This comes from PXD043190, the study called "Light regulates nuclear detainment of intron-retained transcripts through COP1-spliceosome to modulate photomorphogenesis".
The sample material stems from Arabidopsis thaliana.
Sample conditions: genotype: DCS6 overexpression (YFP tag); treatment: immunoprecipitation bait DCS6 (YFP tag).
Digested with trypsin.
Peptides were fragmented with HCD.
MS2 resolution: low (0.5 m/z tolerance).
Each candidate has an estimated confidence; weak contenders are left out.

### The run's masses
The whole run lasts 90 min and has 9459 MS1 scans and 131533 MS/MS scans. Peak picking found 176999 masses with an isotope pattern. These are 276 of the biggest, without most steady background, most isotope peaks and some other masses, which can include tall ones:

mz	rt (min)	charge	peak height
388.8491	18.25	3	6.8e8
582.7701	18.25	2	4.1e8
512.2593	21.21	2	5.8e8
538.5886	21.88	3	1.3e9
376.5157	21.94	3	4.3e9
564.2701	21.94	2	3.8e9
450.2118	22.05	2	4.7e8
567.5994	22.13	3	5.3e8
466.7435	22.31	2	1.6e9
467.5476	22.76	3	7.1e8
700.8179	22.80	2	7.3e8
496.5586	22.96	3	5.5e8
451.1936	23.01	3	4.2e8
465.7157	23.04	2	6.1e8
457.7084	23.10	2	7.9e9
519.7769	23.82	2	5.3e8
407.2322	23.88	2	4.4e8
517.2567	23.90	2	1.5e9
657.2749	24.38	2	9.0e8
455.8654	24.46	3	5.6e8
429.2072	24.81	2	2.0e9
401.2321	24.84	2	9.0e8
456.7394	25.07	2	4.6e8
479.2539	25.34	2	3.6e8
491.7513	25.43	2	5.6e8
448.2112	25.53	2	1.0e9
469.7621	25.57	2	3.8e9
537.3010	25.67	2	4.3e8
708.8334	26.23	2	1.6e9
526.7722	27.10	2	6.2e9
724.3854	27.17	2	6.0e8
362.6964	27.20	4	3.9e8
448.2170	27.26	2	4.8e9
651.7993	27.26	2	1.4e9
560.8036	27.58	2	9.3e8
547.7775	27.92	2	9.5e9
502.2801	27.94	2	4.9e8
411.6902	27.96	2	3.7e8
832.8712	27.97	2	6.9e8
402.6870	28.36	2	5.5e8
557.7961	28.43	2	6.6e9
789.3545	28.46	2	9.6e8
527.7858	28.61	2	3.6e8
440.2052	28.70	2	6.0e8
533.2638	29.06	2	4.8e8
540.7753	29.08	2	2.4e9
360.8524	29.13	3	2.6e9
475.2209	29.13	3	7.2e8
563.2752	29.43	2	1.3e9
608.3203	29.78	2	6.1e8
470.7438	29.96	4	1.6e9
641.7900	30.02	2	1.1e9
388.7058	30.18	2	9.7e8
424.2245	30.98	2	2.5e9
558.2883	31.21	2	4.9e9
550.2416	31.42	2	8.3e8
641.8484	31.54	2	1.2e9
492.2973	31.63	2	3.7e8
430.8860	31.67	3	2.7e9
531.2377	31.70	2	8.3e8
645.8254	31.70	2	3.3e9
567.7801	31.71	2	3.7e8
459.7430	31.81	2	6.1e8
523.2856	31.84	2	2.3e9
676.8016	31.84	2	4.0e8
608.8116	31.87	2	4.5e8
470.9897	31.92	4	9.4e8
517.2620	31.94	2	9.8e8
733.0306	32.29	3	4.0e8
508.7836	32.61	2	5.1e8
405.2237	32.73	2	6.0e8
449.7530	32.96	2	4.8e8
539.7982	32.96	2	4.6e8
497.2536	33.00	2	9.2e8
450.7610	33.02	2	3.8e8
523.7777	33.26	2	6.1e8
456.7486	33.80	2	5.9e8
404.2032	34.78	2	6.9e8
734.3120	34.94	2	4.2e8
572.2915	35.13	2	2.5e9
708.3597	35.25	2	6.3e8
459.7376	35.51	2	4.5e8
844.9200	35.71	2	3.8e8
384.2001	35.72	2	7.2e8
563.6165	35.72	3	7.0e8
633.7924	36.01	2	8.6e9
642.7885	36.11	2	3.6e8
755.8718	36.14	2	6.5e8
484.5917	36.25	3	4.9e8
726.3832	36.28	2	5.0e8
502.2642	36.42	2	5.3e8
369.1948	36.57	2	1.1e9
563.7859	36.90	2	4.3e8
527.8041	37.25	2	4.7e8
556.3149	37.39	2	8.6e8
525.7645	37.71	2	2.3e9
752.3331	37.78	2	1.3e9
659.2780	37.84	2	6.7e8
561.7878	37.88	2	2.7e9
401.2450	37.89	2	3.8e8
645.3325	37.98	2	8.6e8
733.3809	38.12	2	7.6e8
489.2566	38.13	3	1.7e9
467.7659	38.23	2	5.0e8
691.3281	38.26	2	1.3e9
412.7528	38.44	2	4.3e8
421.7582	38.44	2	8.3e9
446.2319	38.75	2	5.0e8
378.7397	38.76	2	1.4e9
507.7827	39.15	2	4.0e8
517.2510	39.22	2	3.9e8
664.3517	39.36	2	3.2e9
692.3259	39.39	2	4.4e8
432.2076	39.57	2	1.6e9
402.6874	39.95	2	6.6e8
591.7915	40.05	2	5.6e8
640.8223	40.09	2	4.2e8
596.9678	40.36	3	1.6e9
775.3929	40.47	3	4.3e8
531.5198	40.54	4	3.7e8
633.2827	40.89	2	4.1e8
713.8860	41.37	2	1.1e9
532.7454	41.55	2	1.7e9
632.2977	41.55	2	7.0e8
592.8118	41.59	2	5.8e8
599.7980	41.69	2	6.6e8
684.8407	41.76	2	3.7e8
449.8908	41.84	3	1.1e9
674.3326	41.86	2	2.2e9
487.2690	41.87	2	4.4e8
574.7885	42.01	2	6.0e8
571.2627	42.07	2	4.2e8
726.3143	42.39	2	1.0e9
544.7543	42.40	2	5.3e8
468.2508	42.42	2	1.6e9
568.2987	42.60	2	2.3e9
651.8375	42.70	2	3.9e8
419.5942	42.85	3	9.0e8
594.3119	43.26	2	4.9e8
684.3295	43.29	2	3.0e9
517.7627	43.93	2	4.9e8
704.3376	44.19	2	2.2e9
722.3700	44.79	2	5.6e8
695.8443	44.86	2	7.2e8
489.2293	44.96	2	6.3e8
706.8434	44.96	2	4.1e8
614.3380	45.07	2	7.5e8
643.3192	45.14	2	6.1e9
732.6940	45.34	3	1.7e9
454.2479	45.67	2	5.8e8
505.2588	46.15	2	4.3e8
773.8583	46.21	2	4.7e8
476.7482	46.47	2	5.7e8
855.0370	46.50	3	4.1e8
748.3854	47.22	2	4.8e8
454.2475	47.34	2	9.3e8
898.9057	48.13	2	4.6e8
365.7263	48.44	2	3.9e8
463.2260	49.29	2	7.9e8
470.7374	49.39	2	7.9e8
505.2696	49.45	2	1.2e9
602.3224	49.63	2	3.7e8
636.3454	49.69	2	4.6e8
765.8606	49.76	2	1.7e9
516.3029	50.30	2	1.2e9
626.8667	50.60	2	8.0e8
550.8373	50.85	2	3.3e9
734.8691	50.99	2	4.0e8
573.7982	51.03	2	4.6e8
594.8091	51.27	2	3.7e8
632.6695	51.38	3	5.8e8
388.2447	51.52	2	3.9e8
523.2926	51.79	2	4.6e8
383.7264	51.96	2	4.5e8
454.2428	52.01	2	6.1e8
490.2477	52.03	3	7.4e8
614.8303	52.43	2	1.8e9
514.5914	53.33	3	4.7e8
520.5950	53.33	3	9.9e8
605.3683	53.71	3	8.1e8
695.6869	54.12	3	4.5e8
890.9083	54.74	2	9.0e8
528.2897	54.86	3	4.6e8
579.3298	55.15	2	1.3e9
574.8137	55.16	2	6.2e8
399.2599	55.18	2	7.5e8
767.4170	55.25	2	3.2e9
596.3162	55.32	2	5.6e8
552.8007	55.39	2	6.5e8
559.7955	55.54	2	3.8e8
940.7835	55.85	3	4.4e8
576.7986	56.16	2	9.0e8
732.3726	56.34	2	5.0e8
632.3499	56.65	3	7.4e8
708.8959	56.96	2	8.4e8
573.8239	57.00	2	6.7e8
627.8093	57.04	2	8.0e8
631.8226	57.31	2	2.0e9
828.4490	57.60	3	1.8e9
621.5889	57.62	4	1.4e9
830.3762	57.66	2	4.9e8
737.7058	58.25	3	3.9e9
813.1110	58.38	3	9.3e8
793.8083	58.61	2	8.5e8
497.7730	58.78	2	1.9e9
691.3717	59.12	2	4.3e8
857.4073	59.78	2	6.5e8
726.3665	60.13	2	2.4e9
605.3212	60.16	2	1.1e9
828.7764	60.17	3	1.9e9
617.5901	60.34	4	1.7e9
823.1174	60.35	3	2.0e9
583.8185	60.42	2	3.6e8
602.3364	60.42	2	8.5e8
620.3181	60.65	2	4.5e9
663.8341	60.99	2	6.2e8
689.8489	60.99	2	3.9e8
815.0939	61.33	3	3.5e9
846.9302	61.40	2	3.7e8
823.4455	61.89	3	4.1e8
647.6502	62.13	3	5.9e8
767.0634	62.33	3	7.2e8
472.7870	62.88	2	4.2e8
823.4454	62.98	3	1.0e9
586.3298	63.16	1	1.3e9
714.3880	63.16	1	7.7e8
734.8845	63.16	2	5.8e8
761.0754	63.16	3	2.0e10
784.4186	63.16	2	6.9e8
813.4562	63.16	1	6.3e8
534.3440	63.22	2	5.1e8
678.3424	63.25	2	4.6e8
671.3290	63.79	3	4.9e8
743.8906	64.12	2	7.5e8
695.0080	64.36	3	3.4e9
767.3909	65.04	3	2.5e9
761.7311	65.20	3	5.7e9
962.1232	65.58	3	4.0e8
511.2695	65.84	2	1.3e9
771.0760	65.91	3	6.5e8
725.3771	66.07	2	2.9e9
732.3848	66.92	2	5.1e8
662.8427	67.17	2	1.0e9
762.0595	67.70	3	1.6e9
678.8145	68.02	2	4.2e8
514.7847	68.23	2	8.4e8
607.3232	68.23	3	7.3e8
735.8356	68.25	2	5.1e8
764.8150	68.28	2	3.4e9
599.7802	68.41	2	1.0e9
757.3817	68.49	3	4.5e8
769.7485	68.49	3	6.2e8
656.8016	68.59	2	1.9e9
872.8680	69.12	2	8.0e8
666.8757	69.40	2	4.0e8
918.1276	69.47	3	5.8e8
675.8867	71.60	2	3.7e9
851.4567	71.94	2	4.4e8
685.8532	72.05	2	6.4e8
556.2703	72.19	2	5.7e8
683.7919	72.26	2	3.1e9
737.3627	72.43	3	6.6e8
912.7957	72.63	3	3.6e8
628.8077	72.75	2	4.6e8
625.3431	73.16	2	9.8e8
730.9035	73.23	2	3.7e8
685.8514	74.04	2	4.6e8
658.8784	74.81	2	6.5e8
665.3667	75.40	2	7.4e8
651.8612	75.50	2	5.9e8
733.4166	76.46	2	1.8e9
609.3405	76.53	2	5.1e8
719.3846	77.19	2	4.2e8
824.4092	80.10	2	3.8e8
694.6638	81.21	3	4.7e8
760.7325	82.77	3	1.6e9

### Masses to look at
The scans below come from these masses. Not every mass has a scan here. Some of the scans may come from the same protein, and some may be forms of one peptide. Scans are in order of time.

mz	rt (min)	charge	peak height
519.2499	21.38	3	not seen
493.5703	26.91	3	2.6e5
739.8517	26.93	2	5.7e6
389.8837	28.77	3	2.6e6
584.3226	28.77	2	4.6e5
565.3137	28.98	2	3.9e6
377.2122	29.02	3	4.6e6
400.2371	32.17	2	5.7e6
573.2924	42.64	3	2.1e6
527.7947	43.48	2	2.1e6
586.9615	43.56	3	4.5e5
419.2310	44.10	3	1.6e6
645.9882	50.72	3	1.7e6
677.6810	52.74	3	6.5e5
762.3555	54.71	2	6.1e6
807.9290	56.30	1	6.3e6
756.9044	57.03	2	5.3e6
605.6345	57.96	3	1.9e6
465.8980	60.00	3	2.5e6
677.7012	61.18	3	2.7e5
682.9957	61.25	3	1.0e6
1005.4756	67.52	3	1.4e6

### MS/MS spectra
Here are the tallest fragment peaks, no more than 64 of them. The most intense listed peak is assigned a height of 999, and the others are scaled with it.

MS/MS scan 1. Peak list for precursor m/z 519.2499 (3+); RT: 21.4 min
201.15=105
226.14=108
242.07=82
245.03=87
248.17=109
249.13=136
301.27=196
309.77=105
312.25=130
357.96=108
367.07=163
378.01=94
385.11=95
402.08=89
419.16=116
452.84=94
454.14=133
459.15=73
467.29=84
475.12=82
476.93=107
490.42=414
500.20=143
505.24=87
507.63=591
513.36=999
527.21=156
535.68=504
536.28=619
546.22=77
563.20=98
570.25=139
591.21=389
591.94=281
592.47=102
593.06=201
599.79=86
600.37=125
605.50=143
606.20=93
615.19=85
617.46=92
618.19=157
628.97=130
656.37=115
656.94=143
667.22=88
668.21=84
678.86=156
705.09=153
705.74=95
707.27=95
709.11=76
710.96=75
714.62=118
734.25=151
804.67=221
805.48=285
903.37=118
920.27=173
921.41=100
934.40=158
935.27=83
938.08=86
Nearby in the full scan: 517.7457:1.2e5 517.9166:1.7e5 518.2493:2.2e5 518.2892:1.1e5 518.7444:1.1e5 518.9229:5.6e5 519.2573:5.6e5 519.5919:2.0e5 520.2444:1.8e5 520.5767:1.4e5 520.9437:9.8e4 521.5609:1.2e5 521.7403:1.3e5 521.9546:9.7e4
Labelled peaks: y2 at 248.17 | y4 at 419.16 | y5 at 490.42 | y8 at 804.67 | y9^2 at 467.29 | y10^2 at 535.68 | y12^2 at 656.37 | b5^2 or y9^3 at 312.25 | precursor-H2O^3 at 513.36
Rank 1: EDIQHEADKANGTK
Probability: 0.99
Next best: none
Source protein: DEK domain-containing chromatin-associated protein 3 (DEK3, Q9SUA1)

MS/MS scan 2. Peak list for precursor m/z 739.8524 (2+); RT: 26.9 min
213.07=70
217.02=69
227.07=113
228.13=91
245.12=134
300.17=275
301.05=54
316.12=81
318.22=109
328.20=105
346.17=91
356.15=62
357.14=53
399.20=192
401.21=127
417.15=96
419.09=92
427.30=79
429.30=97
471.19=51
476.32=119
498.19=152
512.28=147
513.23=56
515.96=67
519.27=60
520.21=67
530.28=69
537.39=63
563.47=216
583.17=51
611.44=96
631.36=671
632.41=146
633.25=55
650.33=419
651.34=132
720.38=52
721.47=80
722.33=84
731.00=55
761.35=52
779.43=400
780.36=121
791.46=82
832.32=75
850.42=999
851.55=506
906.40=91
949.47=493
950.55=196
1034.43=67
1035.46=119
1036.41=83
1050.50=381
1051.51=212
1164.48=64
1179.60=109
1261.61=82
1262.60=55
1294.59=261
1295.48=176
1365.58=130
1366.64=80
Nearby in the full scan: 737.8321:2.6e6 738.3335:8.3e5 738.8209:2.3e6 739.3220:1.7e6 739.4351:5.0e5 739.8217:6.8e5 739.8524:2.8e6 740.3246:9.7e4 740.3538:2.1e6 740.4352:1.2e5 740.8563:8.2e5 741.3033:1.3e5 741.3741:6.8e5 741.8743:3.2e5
Labelled peaks: y3 at 318.22 | y5 at 476.32 | y6 at 563.47 | y7 at 650.33 | y8 at 779.43 | y9 at 850.42 | y10 at 949.47 | y11 at 1050.50 | y12 at 1179.60 | y13 at 1294.59 | y14 at 1365.58 | b3 at 300.17 | b4 at 429.30 | b5 at 530.28 | y8-H2O at 761.35 | y9-H2O at 832.32 | b5-H2O at 512.28 | b6-H2O at 611.44 | a4 or y4-H2O at 401.21 | precursor-H2O^2 at 731.00 | y7 iso1 at 651.34 | y8 iso1 at 780.36 | y9 iso1 at 851.55 | y10 iso1 at 950.55 | y11 iso1 at 1051.51 | y13 iso1 at 1295.48 | y14 iso1 at 1366.64
Rank 1: IADETVAESSGTGNK
Probability: 0.99
Next best: none
Source protein: Sterol 3-beta-glucosyltransferase UGT80A2 (UGT80A2, Q9M8Z7)

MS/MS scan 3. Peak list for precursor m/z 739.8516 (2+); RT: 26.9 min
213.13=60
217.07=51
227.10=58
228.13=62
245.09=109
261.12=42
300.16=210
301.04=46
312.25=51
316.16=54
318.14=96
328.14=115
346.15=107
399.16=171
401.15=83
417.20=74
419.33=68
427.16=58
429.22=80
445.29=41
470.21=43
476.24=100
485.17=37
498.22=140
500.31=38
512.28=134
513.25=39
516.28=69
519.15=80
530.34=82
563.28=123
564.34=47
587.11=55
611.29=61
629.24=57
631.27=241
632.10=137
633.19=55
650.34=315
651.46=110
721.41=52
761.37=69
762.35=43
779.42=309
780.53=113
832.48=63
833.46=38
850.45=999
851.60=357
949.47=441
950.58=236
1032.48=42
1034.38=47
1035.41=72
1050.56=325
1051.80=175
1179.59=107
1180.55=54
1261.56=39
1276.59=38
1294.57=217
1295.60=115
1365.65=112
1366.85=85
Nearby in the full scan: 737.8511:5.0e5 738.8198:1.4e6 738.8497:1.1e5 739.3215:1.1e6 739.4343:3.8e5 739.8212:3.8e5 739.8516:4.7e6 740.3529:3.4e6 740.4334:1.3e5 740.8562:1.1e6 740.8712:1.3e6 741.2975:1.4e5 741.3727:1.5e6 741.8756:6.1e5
The same precursor as scan 2 and at about the same time. Shared peaks include scan 2's y7, y8, y9, y10, y11, y12, y13 and y14.
Labelled peaks: y2 at 261.12 | y3 at 318.14 | y4 at 419.33 | y5 at 476.24 | y6 at 563.28 | y7 at 650.34 | y8 at 779.42 | y9 at 850.45 | y10 at 949.47 | y11 at 1050.56 | y12 at 1179.59 | y13 at 1294.57 | y14 at 1365.65 | b3 at 300.16 | b4 at 429.22 | b5 at 530.34 | b6 at 629.24 | y8-H2O at 761.37 | y9-H2O at 832.48 | y13-H2O at 1276.59 | b5-H2O at 512.28 | b6-H2O at 611.29 | a4 or y4-H2O at 401.15 | y6 iso1 at 564.34 | y7 iso1 at 651.46 | y8 iso1 at 780.53 | y9 iso1 at 851.60 | y10 iso1 at 950.58 | y12 iso1 at 1180.55 | y13 iso1 at 1295.60
Rank 1: IADETVAESSGTGNK
Probability: 0.99
Next best: none
Source protein: Sterol 3-beta-glucosyltransferase UGT80A2 (UGT80A2, Q9M8Z7)

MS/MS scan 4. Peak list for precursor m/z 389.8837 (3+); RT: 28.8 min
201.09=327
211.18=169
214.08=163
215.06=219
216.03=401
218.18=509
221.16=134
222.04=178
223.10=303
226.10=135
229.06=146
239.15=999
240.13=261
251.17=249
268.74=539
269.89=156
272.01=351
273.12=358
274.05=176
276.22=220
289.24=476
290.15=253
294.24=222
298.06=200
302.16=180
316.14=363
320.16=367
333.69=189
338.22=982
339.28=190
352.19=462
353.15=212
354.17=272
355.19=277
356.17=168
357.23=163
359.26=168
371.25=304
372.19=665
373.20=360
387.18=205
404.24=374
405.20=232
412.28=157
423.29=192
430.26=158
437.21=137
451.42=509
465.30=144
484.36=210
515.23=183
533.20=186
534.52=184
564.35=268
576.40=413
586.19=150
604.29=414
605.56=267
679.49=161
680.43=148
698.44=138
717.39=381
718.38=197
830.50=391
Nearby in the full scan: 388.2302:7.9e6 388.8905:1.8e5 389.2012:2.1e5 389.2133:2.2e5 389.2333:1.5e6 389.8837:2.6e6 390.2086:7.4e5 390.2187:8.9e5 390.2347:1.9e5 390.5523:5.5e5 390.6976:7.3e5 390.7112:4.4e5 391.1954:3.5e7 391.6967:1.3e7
Labelled peaks: y2 at 218.18 | y3 at 289.24 | y4 at 404.24 | y5 at 533.20 | y6 at 604.29 | y7 at 717.39 | y7^2 at 359.26 | y8 at 830.50 | y9^2 at 484.36 | b2 at 201.09 | b3 at 338.22 | b4 at 451.42 | b5 at 564.35 | y4-NH3 at 387.18 | b3-H2O at 320.16 | a4 at 423.29 | y7 iso1 at 718.38
Rank 1: VTHILAEDAAK
Probability: 0.99
Next best: none
Source protein: Sterol 3-beta-glucosyltransferase UGT80A2 (UGT80A2, Q9M8Z7)

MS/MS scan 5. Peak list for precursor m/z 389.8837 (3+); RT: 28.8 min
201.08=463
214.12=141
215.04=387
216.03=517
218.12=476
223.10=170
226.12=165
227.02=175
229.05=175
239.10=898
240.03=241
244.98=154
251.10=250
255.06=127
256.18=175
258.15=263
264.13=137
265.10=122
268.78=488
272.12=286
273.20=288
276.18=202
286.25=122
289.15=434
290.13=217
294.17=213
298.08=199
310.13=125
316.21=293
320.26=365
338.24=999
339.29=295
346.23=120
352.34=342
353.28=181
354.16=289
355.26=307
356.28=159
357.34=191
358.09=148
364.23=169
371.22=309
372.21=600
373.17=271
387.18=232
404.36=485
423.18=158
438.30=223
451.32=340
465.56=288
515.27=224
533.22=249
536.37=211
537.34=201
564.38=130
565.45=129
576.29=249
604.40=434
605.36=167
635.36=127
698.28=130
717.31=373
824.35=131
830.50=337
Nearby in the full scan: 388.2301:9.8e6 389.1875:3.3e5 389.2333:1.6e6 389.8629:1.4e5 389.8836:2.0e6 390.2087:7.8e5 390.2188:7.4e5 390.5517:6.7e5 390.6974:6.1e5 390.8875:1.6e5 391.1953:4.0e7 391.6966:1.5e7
The same precursor as scan 4 and at about the same time. Shared peaks include scan 4's b5, y2, y3, y4, y5, y6, y7 and y8.
Labelled peaks: y2 at 218.12 | y3 at 289.15 | y4 at 404.36 | y5 at 533.22 | y6 at 604.40 | y7 at 717.31 | y8 at 830.50 | b2 at 201.08 | b3 at 338.24 | b4 at 451.32 | b4^2 at 226.12 | b5 at 564.38 | b6 at 635.36 | y4-NH3 at 387.18 | a3 at 310.13 | y6 iso1 at 605.36
Rank 1: VTHILAEDAAK
Probability: 0.99
Next best: none
Source protein: Sterol 3-beta-glucosyltransferase UGT80A2 (UGT80A2, Q9M8Z7)

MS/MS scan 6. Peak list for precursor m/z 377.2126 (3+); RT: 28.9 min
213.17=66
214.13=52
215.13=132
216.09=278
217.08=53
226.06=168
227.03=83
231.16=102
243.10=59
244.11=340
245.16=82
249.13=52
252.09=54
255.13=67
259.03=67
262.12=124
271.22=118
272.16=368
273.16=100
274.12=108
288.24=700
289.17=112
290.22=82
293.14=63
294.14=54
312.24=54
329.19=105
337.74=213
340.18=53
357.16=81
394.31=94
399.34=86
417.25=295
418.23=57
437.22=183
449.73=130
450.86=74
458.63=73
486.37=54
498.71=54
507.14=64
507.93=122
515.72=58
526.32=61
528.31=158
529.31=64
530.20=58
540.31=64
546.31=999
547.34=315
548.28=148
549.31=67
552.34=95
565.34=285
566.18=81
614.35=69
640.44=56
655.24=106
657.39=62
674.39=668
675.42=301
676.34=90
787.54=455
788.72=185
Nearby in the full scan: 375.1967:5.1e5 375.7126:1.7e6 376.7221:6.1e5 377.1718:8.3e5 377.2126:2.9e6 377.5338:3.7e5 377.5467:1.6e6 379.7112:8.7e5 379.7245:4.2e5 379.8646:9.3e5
Labelled peaks: y2 at 288.24 | y3 at 417.25 | y4 at 546.31 | y4^2 at 274.12 | y5 at 674.39 | y5^2 at 337.74 | y6 at 787.54 | y6^2 at 394.31 | y8^2 at 515.72 | b6^2 at 357.16 | y2-NH3 at 271.22 | y4-H2O at 528.31 | y5-NH3 at 657.39 | y3 iso1 at 418.23 | y4 iso1 at 547.34 | y5 iso1 at 675.42 | y6 iso1 at 788.72
Rank 1: VNELKEEIR
Probability: 0.98
Next best: none
Source protein: Coiled-coil domain-containing protein 86 (AXX17_At2g27640, A0A178VQH4)

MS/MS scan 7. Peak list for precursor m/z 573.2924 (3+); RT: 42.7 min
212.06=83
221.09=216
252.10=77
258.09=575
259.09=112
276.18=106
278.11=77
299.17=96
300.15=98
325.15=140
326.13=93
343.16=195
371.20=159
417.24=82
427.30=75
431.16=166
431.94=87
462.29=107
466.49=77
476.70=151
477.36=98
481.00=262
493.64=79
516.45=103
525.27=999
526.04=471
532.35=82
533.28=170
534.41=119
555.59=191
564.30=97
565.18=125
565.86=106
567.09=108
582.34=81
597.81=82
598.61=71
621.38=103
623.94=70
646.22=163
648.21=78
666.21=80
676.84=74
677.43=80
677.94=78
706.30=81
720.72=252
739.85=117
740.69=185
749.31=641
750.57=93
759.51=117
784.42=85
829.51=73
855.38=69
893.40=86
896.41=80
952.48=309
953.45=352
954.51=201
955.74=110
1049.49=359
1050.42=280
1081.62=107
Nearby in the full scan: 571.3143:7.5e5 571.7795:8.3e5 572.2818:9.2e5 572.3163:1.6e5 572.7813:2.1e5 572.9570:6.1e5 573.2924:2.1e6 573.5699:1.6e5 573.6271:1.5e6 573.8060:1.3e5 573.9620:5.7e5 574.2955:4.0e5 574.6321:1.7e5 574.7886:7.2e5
Labelled peaks: y4 at 427.30 | y5 at 564.30 | y6 at 621.38 | y7 at 784.42 | y8 at 855.38 | y9 at 952.48 | y9^2 at 476.70 | y10 at 1049.49 | y10^2 at 525.27 | y11^2 at 582.34 | b3 at 258.09 | b4 at 371.20 | b13^2 at 646.22 | y10-H2O^2 at 516.45 | y10 iso1 at 1050.42
Rank 1: ADAIIANPPAYGHTHVA
Probability: 0.99
Next best: none
Source protein: Sterol 3-beta-glucosyltransferase UGT80A2 (UGT80A2, Q9M8Z7)

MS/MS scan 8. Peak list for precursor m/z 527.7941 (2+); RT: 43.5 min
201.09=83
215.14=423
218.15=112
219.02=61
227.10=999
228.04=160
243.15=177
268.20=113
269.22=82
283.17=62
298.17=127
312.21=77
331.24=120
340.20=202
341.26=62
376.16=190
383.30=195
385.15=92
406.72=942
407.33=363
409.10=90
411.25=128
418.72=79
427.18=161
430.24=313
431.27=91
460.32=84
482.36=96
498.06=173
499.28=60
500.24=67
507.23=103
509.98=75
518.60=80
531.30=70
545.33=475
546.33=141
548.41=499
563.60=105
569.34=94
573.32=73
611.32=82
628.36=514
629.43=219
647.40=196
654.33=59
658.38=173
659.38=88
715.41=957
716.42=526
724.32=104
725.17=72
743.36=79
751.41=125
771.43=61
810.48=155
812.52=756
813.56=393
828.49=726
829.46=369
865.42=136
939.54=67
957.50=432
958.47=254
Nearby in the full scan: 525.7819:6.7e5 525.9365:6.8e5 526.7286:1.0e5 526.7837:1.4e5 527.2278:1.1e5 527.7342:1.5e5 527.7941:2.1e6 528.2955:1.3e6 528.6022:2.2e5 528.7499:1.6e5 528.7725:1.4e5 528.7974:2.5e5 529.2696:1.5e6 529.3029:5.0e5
Labelled peaks: y2 at 218.15 | y3 at 331.24 | y4 at 460.32 | y5 at 531.30 | y6 at 628.36 | y7 at 715.41 | y8 at 828.49 | y9 at 957.50 | b2 at 227.10 | b3 at 340.20 | b4 at 427.18 | b7 at 724.32 | y2-NH3 at 201.09 | y6-NH3 at 611.32 | y8-H2O at 810.48 | y9-H2O at 939.54 | a3 at 312.21 | y6 iso1 at 629.43 | y7 iso1 at 716.42 | y8 iso1 at 829.46 | y9 iso1 at 958.47
Rank 1: PEISPAELAK
Probability: 0.99
Next best: none
Source protein: Sterol 3-beta-glucosyltransferase UGT80A2 (UGT80A2, Q9M8Z7)

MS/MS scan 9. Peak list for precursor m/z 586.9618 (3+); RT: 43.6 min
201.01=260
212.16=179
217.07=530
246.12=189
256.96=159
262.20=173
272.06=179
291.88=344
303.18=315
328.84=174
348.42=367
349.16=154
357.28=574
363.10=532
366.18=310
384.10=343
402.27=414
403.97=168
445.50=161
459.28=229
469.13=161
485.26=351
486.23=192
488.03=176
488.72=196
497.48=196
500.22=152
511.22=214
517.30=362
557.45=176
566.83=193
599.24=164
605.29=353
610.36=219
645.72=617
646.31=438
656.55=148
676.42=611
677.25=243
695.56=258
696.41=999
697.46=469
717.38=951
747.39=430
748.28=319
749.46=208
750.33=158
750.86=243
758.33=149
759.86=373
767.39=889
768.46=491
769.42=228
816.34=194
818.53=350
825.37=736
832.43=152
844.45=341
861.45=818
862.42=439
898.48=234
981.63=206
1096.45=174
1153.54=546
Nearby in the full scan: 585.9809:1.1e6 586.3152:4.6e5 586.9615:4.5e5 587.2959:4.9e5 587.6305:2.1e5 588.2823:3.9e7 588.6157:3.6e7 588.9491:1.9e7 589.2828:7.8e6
Labelled peaks: no ion series assigned
Rank 1: unassigned

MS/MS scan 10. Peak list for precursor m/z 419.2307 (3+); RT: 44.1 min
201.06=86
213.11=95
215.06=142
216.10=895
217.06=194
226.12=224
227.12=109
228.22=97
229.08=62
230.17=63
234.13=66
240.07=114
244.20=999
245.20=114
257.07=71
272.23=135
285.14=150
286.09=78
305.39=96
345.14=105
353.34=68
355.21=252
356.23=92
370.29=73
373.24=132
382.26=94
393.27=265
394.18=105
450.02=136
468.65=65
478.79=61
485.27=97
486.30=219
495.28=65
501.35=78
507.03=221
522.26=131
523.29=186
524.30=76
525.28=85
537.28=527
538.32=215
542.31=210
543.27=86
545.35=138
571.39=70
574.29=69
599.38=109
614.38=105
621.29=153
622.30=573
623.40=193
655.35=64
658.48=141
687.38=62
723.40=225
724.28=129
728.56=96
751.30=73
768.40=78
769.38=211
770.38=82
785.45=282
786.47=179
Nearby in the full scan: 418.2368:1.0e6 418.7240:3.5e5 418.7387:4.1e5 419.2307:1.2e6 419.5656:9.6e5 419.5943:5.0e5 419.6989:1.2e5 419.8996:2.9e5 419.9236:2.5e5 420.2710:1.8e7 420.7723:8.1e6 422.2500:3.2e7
Labelled peaks: y3 at 373.24 | y4 at 501.35 | y5 at 614.38 | y6 at 728.56 | y7 at 785.45 | y7^2 at 393.27 | y8^2 at 450.02 | y3-H2O at 355.21 | y7-NH3 at 768.40 | a2 at 216.10 | b2-H2O or y2-H2O at 226.12 | y2 or b2 at 244.20 | y10^2 or b10^2 at 507.03 | y7 iso1 at 786.47
Rank 1: GWGGLGNLKEPK
Probability: 0.99
Next best: none
Source protein: Sterol 3-beta-glucosyltransferase UGT80A2 (UGT80A2, Q9M8Z7)

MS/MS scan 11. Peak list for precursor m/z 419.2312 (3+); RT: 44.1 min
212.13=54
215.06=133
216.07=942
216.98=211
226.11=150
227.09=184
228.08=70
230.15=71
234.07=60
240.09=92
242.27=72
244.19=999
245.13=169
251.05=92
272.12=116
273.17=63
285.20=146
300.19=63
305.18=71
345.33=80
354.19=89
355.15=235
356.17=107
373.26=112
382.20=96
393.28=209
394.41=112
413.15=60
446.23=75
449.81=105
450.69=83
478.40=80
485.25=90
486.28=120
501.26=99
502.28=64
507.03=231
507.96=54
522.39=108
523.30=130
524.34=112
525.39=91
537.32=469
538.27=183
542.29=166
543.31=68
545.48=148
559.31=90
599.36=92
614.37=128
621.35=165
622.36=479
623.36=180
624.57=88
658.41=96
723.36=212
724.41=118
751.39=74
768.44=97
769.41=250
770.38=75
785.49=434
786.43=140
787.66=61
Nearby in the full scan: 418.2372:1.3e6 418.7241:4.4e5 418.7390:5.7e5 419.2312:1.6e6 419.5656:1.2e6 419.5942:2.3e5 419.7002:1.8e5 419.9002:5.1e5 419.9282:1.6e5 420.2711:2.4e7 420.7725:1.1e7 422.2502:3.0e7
The same precursor as scan 10 and at about the same time. The peaks in common include scan 10's y3, y4, y5, y7, y7^2 and y8^2.
Labelled peaks: y3 at 373.26 | y4 at 501.26 | y5 at 614.37 | y7 at 785.49 | y7^2 at 393.28 | y8^2 at 449.81 | y9^2 at 478.40 | a2 at 216.07 | b2-H2O or y2-H2O at 226.11 | y2 or b2 at 244.19 | y10^2 or b10^2 at 507.03 | y7 iso1 at 786.43
Rank 1: GWGGLGNLKEPK
Probability: 0.99
Next best: none
Source protein: Sterol 3-beta-glucosyltransferase UGT80A2 (UGT80A2, Q9M8Z7)

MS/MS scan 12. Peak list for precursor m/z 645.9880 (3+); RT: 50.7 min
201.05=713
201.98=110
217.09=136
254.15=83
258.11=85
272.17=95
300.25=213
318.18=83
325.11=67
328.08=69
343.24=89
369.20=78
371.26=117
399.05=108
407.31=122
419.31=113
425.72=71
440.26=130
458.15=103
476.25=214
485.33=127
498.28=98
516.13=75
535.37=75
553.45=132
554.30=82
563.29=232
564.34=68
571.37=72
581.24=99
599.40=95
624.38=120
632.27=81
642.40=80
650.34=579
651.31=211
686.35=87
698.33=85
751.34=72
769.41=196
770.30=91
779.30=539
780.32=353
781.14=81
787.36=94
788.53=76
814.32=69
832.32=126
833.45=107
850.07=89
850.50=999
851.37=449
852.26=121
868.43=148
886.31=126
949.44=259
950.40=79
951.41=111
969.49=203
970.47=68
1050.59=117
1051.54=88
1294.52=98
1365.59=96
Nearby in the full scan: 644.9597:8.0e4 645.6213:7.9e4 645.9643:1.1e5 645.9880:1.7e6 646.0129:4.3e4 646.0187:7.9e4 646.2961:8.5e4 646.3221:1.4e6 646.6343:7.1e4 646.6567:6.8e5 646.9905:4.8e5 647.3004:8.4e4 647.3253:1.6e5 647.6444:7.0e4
Relative to scan 2, this peptide measures about 457.25 Da heavier. Shared peaks include scan 2's y6, y7, y8, y9, y10, y11, y13 and y14.
Labelled peaks: y3 at 318.18 | y4 at 419.31 | y5 at 476.25 | y6 at 563.29 | y7 at 650.34 | y8 at 779.30 | y9 at 850.50 | y9^2 at 425.72 | y10 at 949.44 | y11 at 1050.59 | y13 at 1294.52 | y14 at 1365.59 | b2 at 201.05 | b3 at 300.25 | b4 at 371.26 | b6 at 571.37 | b7 at 642.40 | y7-H2O at 632.27 | y9-H2O at 832.32 | b5-H2O at 440.26 | b7-H2O at 624.38 | b10-H2O at 969.49 | b10-H2O^2 at 485.33 | a3 at 272.17 | a4 at 343.24 | y18^2 or b9-H2O at 868.43 | y6 iso1 at 564.34 | y7 iso1 at 651.31 | y8 iso1 at 780.32 | y9 iso1 at 851.37 | y10 iso1 at 950.40 | b10-H2O iso1 at 970.47 | y11 iso1 at 1051.54
Rank 1: TVVASIADETVAESSGTGNK
Probability: 0.99
Next best: none
Source protein: Sterol 3-beta-glucosyltransferase UGT80A2 (UGT80A2, Q9M8Z7)

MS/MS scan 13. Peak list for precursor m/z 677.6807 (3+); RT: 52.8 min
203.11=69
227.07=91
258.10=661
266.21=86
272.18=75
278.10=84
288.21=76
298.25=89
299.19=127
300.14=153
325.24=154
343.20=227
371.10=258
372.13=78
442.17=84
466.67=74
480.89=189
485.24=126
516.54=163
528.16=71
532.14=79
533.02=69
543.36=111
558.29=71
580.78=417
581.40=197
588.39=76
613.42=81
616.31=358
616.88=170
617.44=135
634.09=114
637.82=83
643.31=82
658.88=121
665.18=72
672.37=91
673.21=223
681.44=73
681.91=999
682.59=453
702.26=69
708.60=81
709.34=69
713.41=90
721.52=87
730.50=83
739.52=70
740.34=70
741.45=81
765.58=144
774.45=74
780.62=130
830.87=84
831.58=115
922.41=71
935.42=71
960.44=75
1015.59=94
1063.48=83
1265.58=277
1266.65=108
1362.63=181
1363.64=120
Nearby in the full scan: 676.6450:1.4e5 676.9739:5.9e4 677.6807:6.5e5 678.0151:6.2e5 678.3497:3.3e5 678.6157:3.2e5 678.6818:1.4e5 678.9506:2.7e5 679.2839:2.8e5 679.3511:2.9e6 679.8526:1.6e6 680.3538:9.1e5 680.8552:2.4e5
Relative to scan 7, this peptide measures about 313.16 Da heavier. The peaks in common include that scan's b3 and b4. Shifted by that mass, divided by the ion's charge: that scan's y9 to 1265.58 (y12 here), y10 to 1362.63 (y13 here), y10^2 to 681.91 (y13^2 here).
Labelled peaks: y2 at 203.11 | y12 at 1265.58 | y13 at 1362.63 | y13^2 at 681.91 | y15^2 at 774.45 | y16^2 at 830.87 | b3 at 258.10 | b4 at 371.10 | b19^3 at 634.09 | a4 at 343.20 | b15^2 or y15-H2O^2 at 765.58 | b4 iso1 at 372.13 | y12 iso1 at 1266.65 | y13 iso1 at 1363.64
Rank 1: ADAIIANPPAYGHTHVAEAL
Probability: 0.75
Next best: none
Source protein: Sterol 3-beta-glucosyltransferase UGT80A2 (UGT80A2, Q9M8Z7), if the peptide is right

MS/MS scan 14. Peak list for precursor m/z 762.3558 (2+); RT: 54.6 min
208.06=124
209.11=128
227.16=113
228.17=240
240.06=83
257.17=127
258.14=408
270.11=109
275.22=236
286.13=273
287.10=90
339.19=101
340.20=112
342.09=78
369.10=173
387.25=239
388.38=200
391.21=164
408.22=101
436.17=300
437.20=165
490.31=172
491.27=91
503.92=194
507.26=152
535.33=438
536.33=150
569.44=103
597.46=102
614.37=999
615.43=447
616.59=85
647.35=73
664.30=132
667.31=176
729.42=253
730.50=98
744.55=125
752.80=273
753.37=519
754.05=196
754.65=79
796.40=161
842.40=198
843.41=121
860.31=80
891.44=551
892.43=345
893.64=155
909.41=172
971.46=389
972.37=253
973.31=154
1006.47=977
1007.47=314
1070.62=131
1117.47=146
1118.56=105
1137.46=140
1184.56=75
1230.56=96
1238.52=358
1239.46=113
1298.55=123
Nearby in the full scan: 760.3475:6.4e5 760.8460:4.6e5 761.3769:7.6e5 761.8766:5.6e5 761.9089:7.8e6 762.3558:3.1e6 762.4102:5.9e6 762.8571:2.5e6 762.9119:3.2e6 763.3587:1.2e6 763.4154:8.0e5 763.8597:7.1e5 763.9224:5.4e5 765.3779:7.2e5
Labelled peaks: y4 at 436.17 | y7 at 667.31 | y8 at 796.40 | y9 at 909.41 | y10 at 1006.47 | y10^2 at 503.92 | y11 at 1137.46 | y11^2 at 569.44 | y12 at 1238.52 | b2 at 286.13 | b3 at 387.25 | b3-H2O at 369.10 | a2 at 258.14 | a4 at 490.31 | precursor-H2O^2 at 753.37 | y10 iso1 at 1007.47 | y12 iso1 at 1239.46
Rank 1: VWTMPLEGSSSSDK
Probability: 0.99
Next best: none
Source protein: Sterol 3-beta-glucosyltransferase UGT80A2 (UGT80A2, Q9M8Z7)

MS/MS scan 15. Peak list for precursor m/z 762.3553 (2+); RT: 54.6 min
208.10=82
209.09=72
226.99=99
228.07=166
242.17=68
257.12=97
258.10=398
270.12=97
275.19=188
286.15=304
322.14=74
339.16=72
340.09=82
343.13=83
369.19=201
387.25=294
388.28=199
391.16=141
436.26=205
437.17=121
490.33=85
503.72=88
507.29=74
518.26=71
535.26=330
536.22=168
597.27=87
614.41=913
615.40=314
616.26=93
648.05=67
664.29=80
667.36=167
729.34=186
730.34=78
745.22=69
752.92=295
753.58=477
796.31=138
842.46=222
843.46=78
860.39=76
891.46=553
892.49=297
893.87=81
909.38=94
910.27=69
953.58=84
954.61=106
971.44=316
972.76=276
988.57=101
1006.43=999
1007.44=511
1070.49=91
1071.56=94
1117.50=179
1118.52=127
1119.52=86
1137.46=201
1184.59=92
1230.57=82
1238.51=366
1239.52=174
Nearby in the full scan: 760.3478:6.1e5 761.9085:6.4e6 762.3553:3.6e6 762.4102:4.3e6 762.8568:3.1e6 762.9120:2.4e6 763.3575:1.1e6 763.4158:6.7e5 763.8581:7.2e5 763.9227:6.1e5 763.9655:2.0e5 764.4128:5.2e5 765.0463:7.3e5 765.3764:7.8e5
The same precursor as scan 14 and at about the same time. Recurring here: that scan's y4, y7, y8, y9, y10, y10^2, y11 and y12.
Labelled peaks: y4 at 436.26 | y7 at 667.36 | y8 at 796.31 | y9 at 909.38 | y10 at 1006.43 | y10^2 at 503.72 | y11 at 1137.46 | y12 at 1238.51 | b2 at 286.15 | b3 at 387.25 | b4 at 518.26 | b3-H2O at 369.19 | b5-H2O at 597.27 | b10-H2O at 1070.49 | a2 at 258.10 | a4 at 490.33 | precursor-H2O^2 at 753.58 | y9 iso1 at 910.27 | y10 iso1 at 1007.44 | y12 iso1 at 1239.52
Rank 1: VWTMPLEGSSSSDK
Probability: 0.99
Next best: none
Source protein: Sterol 3-beta-glucosyltransferase UGT80A2 (UGT80A2, Q9M8Z7)

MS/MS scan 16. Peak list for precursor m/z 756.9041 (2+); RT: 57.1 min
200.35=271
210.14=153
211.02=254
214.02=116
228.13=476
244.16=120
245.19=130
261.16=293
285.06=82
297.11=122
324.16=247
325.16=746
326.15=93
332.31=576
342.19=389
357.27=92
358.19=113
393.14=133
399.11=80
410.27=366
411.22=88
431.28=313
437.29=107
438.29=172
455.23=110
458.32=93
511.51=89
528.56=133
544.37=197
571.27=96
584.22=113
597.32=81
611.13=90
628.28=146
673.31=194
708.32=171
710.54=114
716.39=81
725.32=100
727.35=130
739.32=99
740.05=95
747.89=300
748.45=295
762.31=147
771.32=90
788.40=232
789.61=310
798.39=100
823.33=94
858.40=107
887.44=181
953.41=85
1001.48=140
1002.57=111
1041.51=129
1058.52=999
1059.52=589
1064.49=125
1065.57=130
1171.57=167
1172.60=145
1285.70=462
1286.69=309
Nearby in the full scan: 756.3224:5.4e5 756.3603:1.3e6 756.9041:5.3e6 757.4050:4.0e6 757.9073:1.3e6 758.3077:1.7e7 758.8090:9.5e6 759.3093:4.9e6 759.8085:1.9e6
Labelled peaks: y2 at 261.16 | y3 at 332.31 | y4 at 431.28 | y5 at 544.37 | y6 at 673.31 | y7 at 788.40 | y8 at 887.44 | y9 at 1001.48 | y10 at 1058.52 | y11 at 1171.57 | y12 at 1285.70 | b2 at 228.13 | b3 at 342.19 | b4 at 455.23 | b7 at 725.32 | y2-NH3 at 244.16 | y10-NH3 at 1041.51 | b2-H2O at 210.14 | b2-NH3 at 211.02 | b3-H2O at 324.16 | b3-NH3 at 325.16 | b4-H2O at 437.29 | b4-NH3 at 438.29 | b7-NH3 at 708.32 | b8-NH3 at 823.33 | b10-H2O at 1064.49 | b10-NH3 at 1065.57 | precursor-H2O^2 at 747.89 | y9 iso1 at 1002.57 | y10 iso1 at 1059.52 | y11 iso1 at 1172.60 | y12 iso1 at 1286.69
Rank 1: QVNIGNVDELVANK
Probability: 0.99
Next best: none
Source protein: DEAD-box ATP-dependent RNA helicase 14 (RH14, Q8H136) (or a close relative)

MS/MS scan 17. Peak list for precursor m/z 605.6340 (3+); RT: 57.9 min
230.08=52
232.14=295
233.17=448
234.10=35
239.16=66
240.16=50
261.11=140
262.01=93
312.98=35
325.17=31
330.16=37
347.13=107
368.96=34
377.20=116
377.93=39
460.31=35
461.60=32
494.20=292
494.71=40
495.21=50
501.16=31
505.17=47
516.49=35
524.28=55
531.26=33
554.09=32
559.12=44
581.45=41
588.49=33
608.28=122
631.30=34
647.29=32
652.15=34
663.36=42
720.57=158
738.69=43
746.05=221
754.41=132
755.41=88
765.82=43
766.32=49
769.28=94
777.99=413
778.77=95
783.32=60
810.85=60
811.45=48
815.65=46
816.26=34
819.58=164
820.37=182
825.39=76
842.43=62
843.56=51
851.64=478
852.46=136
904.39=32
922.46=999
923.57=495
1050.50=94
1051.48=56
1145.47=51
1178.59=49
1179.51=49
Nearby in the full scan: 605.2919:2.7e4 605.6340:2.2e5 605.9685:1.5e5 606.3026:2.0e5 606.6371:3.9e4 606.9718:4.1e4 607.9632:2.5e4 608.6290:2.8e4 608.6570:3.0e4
Labelled peaks: y2 at 232.14 | y3 at 347.13 | y4 at 494.20 | y6 at 754.41 | y7 at 825.39 | y8 at 922.46 | y9 at 1050.50 | y10 at 1178.59 | y11^2 at 663.36 | y12^2 at 720.57 | y13^2 at 777.99 | y14^2 at 851.64 | b2 at 261.11 | b9^2 at 531.26 | y8-H2O at 904.39 | a2 at 233.17 | y13-NH3^2 or y13-H2O^2 at 769.28 | y8 iso1 at 923.57 | y9 iso1 at 1051.48
Rank 1: IFDNM(+15.99)QKPAFIFDGR
Probability: 0.99
Next best: none
Source protein: UDP-glucose 6-dehydrogenase 4 (UGD4, Q9FM01)

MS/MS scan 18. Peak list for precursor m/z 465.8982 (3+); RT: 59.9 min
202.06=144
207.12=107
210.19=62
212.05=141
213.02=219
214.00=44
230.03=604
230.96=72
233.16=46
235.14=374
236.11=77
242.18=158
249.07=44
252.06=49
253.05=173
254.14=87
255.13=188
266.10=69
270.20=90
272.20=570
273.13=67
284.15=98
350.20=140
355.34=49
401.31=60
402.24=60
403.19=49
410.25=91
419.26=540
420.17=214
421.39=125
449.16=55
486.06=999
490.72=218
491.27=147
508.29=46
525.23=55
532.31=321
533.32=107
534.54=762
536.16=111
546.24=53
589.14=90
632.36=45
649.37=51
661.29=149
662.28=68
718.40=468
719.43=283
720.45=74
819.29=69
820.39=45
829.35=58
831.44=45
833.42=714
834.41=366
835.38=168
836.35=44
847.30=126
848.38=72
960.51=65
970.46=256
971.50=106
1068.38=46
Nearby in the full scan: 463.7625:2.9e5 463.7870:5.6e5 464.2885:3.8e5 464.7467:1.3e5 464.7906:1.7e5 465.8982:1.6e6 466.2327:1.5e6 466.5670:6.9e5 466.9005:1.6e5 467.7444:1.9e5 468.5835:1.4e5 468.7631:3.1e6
Labelled peaks: y2 at 272.20 | y3 at 419.26 | y3^2 at 210.19 | y4 at 532.31 | y5 at 718.40 | y6 at 833.42 | y7 at 970.46 | y7^2 at 486.06 | y8^2 at 534.54 | b2 at 230.03 | y2-NH3 at 255.13 | y3-H2O at 401.31 | y3-NH3 at 402.24 | y8-H2O^2 at 525.23 | b2-H2O at 212.05 | b2-NH3 at 213.02 | b5-NH3 at 546.24 | b6-NH3 at 661.29 | b7-NH3 at 847.30 | a2 at 202.06 | y3 iso1 at 420.17 | y4 iso1 at 533.32 | b6-NH3 iso1 at 662.28 | y5 iso1 at 719.43 | y6 iso1 at 834.41 | b7-NH3 iso1 at 848.38 | y7 iso1 at 971.50
Rank 1: DNVPHDWLFPR
Probability: 0.99
Next best: none
Source protein: Sterol 3-beta-glucosyltransferase UGT80A2 (UGT80A2, Q9M8Z7)

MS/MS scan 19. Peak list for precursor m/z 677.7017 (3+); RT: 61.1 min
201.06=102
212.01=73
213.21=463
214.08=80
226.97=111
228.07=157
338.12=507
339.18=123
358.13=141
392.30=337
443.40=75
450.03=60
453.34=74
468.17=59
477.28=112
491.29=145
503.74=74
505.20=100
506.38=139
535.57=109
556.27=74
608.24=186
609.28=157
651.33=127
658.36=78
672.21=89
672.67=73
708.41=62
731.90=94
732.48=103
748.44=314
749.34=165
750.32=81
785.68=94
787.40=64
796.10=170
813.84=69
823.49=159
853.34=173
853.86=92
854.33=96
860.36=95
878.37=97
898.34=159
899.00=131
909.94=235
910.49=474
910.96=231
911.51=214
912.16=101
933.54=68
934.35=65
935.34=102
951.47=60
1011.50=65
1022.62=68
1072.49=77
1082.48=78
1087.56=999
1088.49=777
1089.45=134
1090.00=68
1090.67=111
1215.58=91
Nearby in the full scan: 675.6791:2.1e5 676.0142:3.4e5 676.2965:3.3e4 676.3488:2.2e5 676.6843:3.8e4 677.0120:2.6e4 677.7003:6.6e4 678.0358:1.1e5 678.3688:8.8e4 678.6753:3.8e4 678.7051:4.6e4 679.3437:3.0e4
Labelled peaks: y2 at 338.12 | y3 at 453.34 | y5 at 651.33 | y6 at 748.44 | y9 at 1087.56 | y10 at 1215.58 | y10^2 at 608.24 | y11^2 at 658.36 | y13^2 at 796.10 | y14^2 at 853.34 | y15^2 at 909.94 | b2 at 213.21 | y6 iso1 at 749.34 | y9 iso1 at 1088.49
Rank 1: VILDEFVKPNQPVVDYR
Probability: 0.99
Next best: none
Source protein: Small RNA degrading nuclease 2 (SDN2, Q9FFG1)

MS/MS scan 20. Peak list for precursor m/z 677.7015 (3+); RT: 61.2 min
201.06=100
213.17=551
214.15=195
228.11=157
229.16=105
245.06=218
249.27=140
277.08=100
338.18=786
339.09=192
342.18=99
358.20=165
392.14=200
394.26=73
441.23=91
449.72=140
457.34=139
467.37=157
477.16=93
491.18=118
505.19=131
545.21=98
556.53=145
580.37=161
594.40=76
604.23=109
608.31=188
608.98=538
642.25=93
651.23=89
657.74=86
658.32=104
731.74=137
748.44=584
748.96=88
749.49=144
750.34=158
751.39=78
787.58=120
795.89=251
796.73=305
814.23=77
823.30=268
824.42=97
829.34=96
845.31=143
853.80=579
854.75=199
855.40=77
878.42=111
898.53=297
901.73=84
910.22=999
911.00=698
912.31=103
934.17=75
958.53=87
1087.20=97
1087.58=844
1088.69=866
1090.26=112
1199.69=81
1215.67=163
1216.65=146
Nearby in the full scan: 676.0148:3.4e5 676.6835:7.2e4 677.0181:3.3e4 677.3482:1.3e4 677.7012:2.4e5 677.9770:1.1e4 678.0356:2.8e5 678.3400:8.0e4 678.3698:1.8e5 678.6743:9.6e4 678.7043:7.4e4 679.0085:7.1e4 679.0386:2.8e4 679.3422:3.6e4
Same precursor as scan 19 and at about the same time. The peaks in common include that scan's y5, y6, y9, y10, y10^2, y13^2, y14^2 and y15^2.
Labelled peaks: y2 at 338.18 | y5 at 651.23 | y6 at 748.44 | y9 at 1087.58 | y10 at 1215.67 | y10^2 at 608.31 | y11^2 at 657.74 | y13^2 at 795.89 | y14^2 at 853.80 | y15^2 at 910.22 | b2 at 213.17 | b4 at 441.23 | b11^2 at 642.25 | y10 iso1 at 1216.65
Rank 1: VILDEFVKPNQPVVDYR
Probability: 0.99
Next best: none
Source protein: Small RNA degrading nuclease 2 (SDN2, Q9FFG1)

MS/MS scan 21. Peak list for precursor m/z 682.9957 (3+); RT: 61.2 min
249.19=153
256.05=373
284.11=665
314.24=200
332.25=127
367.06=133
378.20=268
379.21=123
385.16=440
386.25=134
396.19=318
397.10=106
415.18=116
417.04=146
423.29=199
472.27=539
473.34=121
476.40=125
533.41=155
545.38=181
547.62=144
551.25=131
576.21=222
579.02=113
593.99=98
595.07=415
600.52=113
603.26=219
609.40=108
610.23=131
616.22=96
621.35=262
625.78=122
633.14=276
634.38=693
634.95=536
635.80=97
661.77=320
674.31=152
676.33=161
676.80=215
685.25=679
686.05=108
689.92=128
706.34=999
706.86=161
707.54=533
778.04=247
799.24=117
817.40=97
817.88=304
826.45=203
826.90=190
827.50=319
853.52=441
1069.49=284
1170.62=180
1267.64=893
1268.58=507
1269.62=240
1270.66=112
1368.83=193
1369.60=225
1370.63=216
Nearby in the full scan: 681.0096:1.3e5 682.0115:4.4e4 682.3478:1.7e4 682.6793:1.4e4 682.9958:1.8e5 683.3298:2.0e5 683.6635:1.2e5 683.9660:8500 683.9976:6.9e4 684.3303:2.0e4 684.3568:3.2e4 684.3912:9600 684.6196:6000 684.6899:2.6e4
Labelled peaks: y4 at 472.27 | y5 at 609.40 | y6 at 706.34 | y7 at 853.52 | y9 at 1069.49 | y10 at 1170.62 | y11 at 1267.64 | y11^2 at 634.38 | y11^3 at 423.29 | y12 at 1368.83 | y12^2 at 685.25 | y13^2 at 778.04 | y14^2 at 826.45 | y15^3 at 600.52 | b2 at 249.19 | b3 at 396.19 | b9^2 at 533.41 | y14-H2O^2 at 817.40 | b3-H2O at 378.20 | b3 iso1 at 397.10 | y4 iso1 at 473.34 | y11 iso1 at 1268.58
Rank 1: FTM(+15.99)PWTPTSEFPHPLSR
Probability: 0.99
Next best: none
Source protein: Sterol 3-beta-glucosyltransferase UGT80A2 (UGT80A2, Q9M8Z7)

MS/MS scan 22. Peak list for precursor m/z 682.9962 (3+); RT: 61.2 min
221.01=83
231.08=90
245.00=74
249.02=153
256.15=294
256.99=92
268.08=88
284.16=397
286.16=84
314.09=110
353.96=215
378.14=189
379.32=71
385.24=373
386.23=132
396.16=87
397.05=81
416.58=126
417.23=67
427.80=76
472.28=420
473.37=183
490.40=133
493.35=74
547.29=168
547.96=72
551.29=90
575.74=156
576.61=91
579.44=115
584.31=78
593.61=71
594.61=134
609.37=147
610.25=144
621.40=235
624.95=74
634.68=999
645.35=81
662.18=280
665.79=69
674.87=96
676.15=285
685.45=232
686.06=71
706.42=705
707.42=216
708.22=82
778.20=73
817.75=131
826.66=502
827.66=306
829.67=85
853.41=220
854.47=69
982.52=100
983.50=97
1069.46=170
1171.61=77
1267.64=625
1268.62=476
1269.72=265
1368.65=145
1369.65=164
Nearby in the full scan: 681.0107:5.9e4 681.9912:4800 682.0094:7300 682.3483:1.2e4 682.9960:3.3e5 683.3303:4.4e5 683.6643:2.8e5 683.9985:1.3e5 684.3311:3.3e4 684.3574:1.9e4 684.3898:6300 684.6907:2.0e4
Same precursor as scan 21 and at about the same time. Shared peaks include scan 21's y6, y7, y9, y11, y11^2, y12, y13^2 and y14^2.
Labelled peaks: y4 at 472.28 | y5 at 609.37 | y6 at 706.42 | y6^2 at 353.96 | y7 at 853.41 | y8 at 982.52 | y9 at 1069.46 | y11 at 1267.64 | y11^2 at 634.68 | y12 at 1368.65 | y13^2 at 778.20 | y14^2 at 826.66 | y14^3 at 551.29 | b2 at 249.02 | b3 at 396.16 | b4 at 493.35 | y2-NH3 at 245.00 | b2-H2O at 231.08 | b3-H2O at 378.14 | a2 at 221.01 | y4 iso1 at 473.37 | y6 iso1 at 707.42 | y7 iso1 at 854.47 | y11 iso1 at 1268.62
Rank 1: FTM(+15.99)PWTPTSEFPHPLSR
Probability: 0.99
Next best: none
Source protein: Sterol 3-beta-glucosyltransferase UGT80A2 (UGT80A2, Q9M8Z7)

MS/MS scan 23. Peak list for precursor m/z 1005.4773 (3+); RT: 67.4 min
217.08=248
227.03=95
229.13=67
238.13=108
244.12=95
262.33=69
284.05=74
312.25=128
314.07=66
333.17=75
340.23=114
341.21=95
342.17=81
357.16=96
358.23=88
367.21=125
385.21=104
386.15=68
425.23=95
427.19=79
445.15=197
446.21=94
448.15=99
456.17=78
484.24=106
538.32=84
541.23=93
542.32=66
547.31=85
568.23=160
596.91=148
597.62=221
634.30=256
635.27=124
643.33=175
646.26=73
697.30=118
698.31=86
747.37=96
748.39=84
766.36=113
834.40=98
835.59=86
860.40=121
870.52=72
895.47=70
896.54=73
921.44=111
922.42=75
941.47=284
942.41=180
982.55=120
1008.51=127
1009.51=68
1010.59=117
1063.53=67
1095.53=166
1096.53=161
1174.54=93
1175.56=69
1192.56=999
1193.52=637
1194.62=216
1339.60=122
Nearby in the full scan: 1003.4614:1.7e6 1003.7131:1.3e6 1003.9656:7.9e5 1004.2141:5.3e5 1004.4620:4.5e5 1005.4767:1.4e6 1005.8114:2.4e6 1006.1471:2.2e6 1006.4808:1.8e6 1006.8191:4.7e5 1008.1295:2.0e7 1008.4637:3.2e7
Labelled peaks: y2 at 262.33 | y3 at 333.17 | y4 at 448.15 | y5 at 547.31 | y6 at 634.30 | y7 at 747.37 | y8 at 834.40 | y9 at 921.44 | y10 at 1008.51 | y12 at 1192.56 | y12^2 at 596.91 | y13^2 at 646.26 | b2 at 217.08 | b4 at 445.15 | b6 at 643.33 | b9 at 982.55 | b12 at 1339.60 | y2-H2O at 244.12 | y12-H2O at 1174.54 | b3-H2O at 312.25 | b4-H2O at 427.19 | y11 or b10 at 1095.53 | y6 iso1 at 635.27 | y9 iso1 at 922.42 | y10 iso1 at 1009.51 | y12 iso1 at 1193.52
Rank 1: DTLDPTPEILDEPASEVPSSSSISVDADK
Probability: 0.99
Next best: none
Source protein: Small ribosomal subunit protein uS10c (RPS10, Q9LK61)

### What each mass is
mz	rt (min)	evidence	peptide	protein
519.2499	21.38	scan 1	EDIQHEADKANGTK	DEK3
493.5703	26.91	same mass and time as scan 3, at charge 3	IADETVAESSGTGNK	UGT80A2
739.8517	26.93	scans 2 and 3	IADETVAESSGTGNK	UGT80A2
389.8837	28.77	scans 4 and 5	VTHILAEDAAK	UGT80A2
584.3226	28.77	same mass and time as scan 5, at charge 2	VTHILAEDAAK	UGT80A2
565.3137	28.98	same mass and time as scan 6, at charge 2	VNELKEEIR	Coiled-coil domain-containing protein 86 (A0A178VQH4)
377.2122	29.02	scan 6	VNELKEEIR	Coiled-coil domain-containing protein 86 (A0A178VQH4)
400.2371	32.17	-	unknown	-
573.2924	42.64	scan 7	ADAIIANPPAYGHTHVA	UGT80A2
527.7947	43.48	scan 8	PEISPAELAK	UGT80A2
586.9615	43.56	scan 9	unknown	-
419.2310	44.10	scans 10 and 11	GWGGLGNLKEPK	UGT80A2
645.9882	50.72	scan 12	TVVASIADETVAESSGTGNK	UGT80A2
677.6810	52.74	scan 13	ADAIIANPPAYGHTHVAEAL (uncertain)	UGT80A2, if the peptide is right
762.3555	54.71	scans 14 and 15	VWTMPLEGSSSSDK	UGT80A2
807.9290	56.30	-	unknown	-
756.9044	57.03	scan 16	QVNIGNVDELVANK	RH14 (or a close relative)
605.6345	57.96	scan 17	IFDNM(+15.99)QKPAFIFDGR	UGD4
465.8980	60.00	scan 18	DNVPHDWLFPR	UGT80A2
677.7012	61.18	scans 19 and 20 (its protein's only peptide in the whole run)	VILDEFVKPNQPVVDYR	SDN2 (rests on one peptide)
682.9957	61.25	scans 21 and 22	FTM(+15.99)PWTPTSEFPHPLSR	UGT80A2
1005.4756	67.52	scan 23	DTLDPTPEILDEPASEVPSSSSISVDADK	RPS10

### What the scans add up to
- Scans 2, 3, 4, 5, 7, 8, 10, 11, 12, 14, 15, 18, 21 and 22: 9 peptides of Sterol 3-beta-glucosyltransferase UGT80A2 (UGT80A2, Q9M8Z7). These scans cover residues 2-11, 56-75, 80-93, 115-125, 301-317, 328-344, 483-494 and 501-511 of its 637 residues. Scan 13 may belong here too.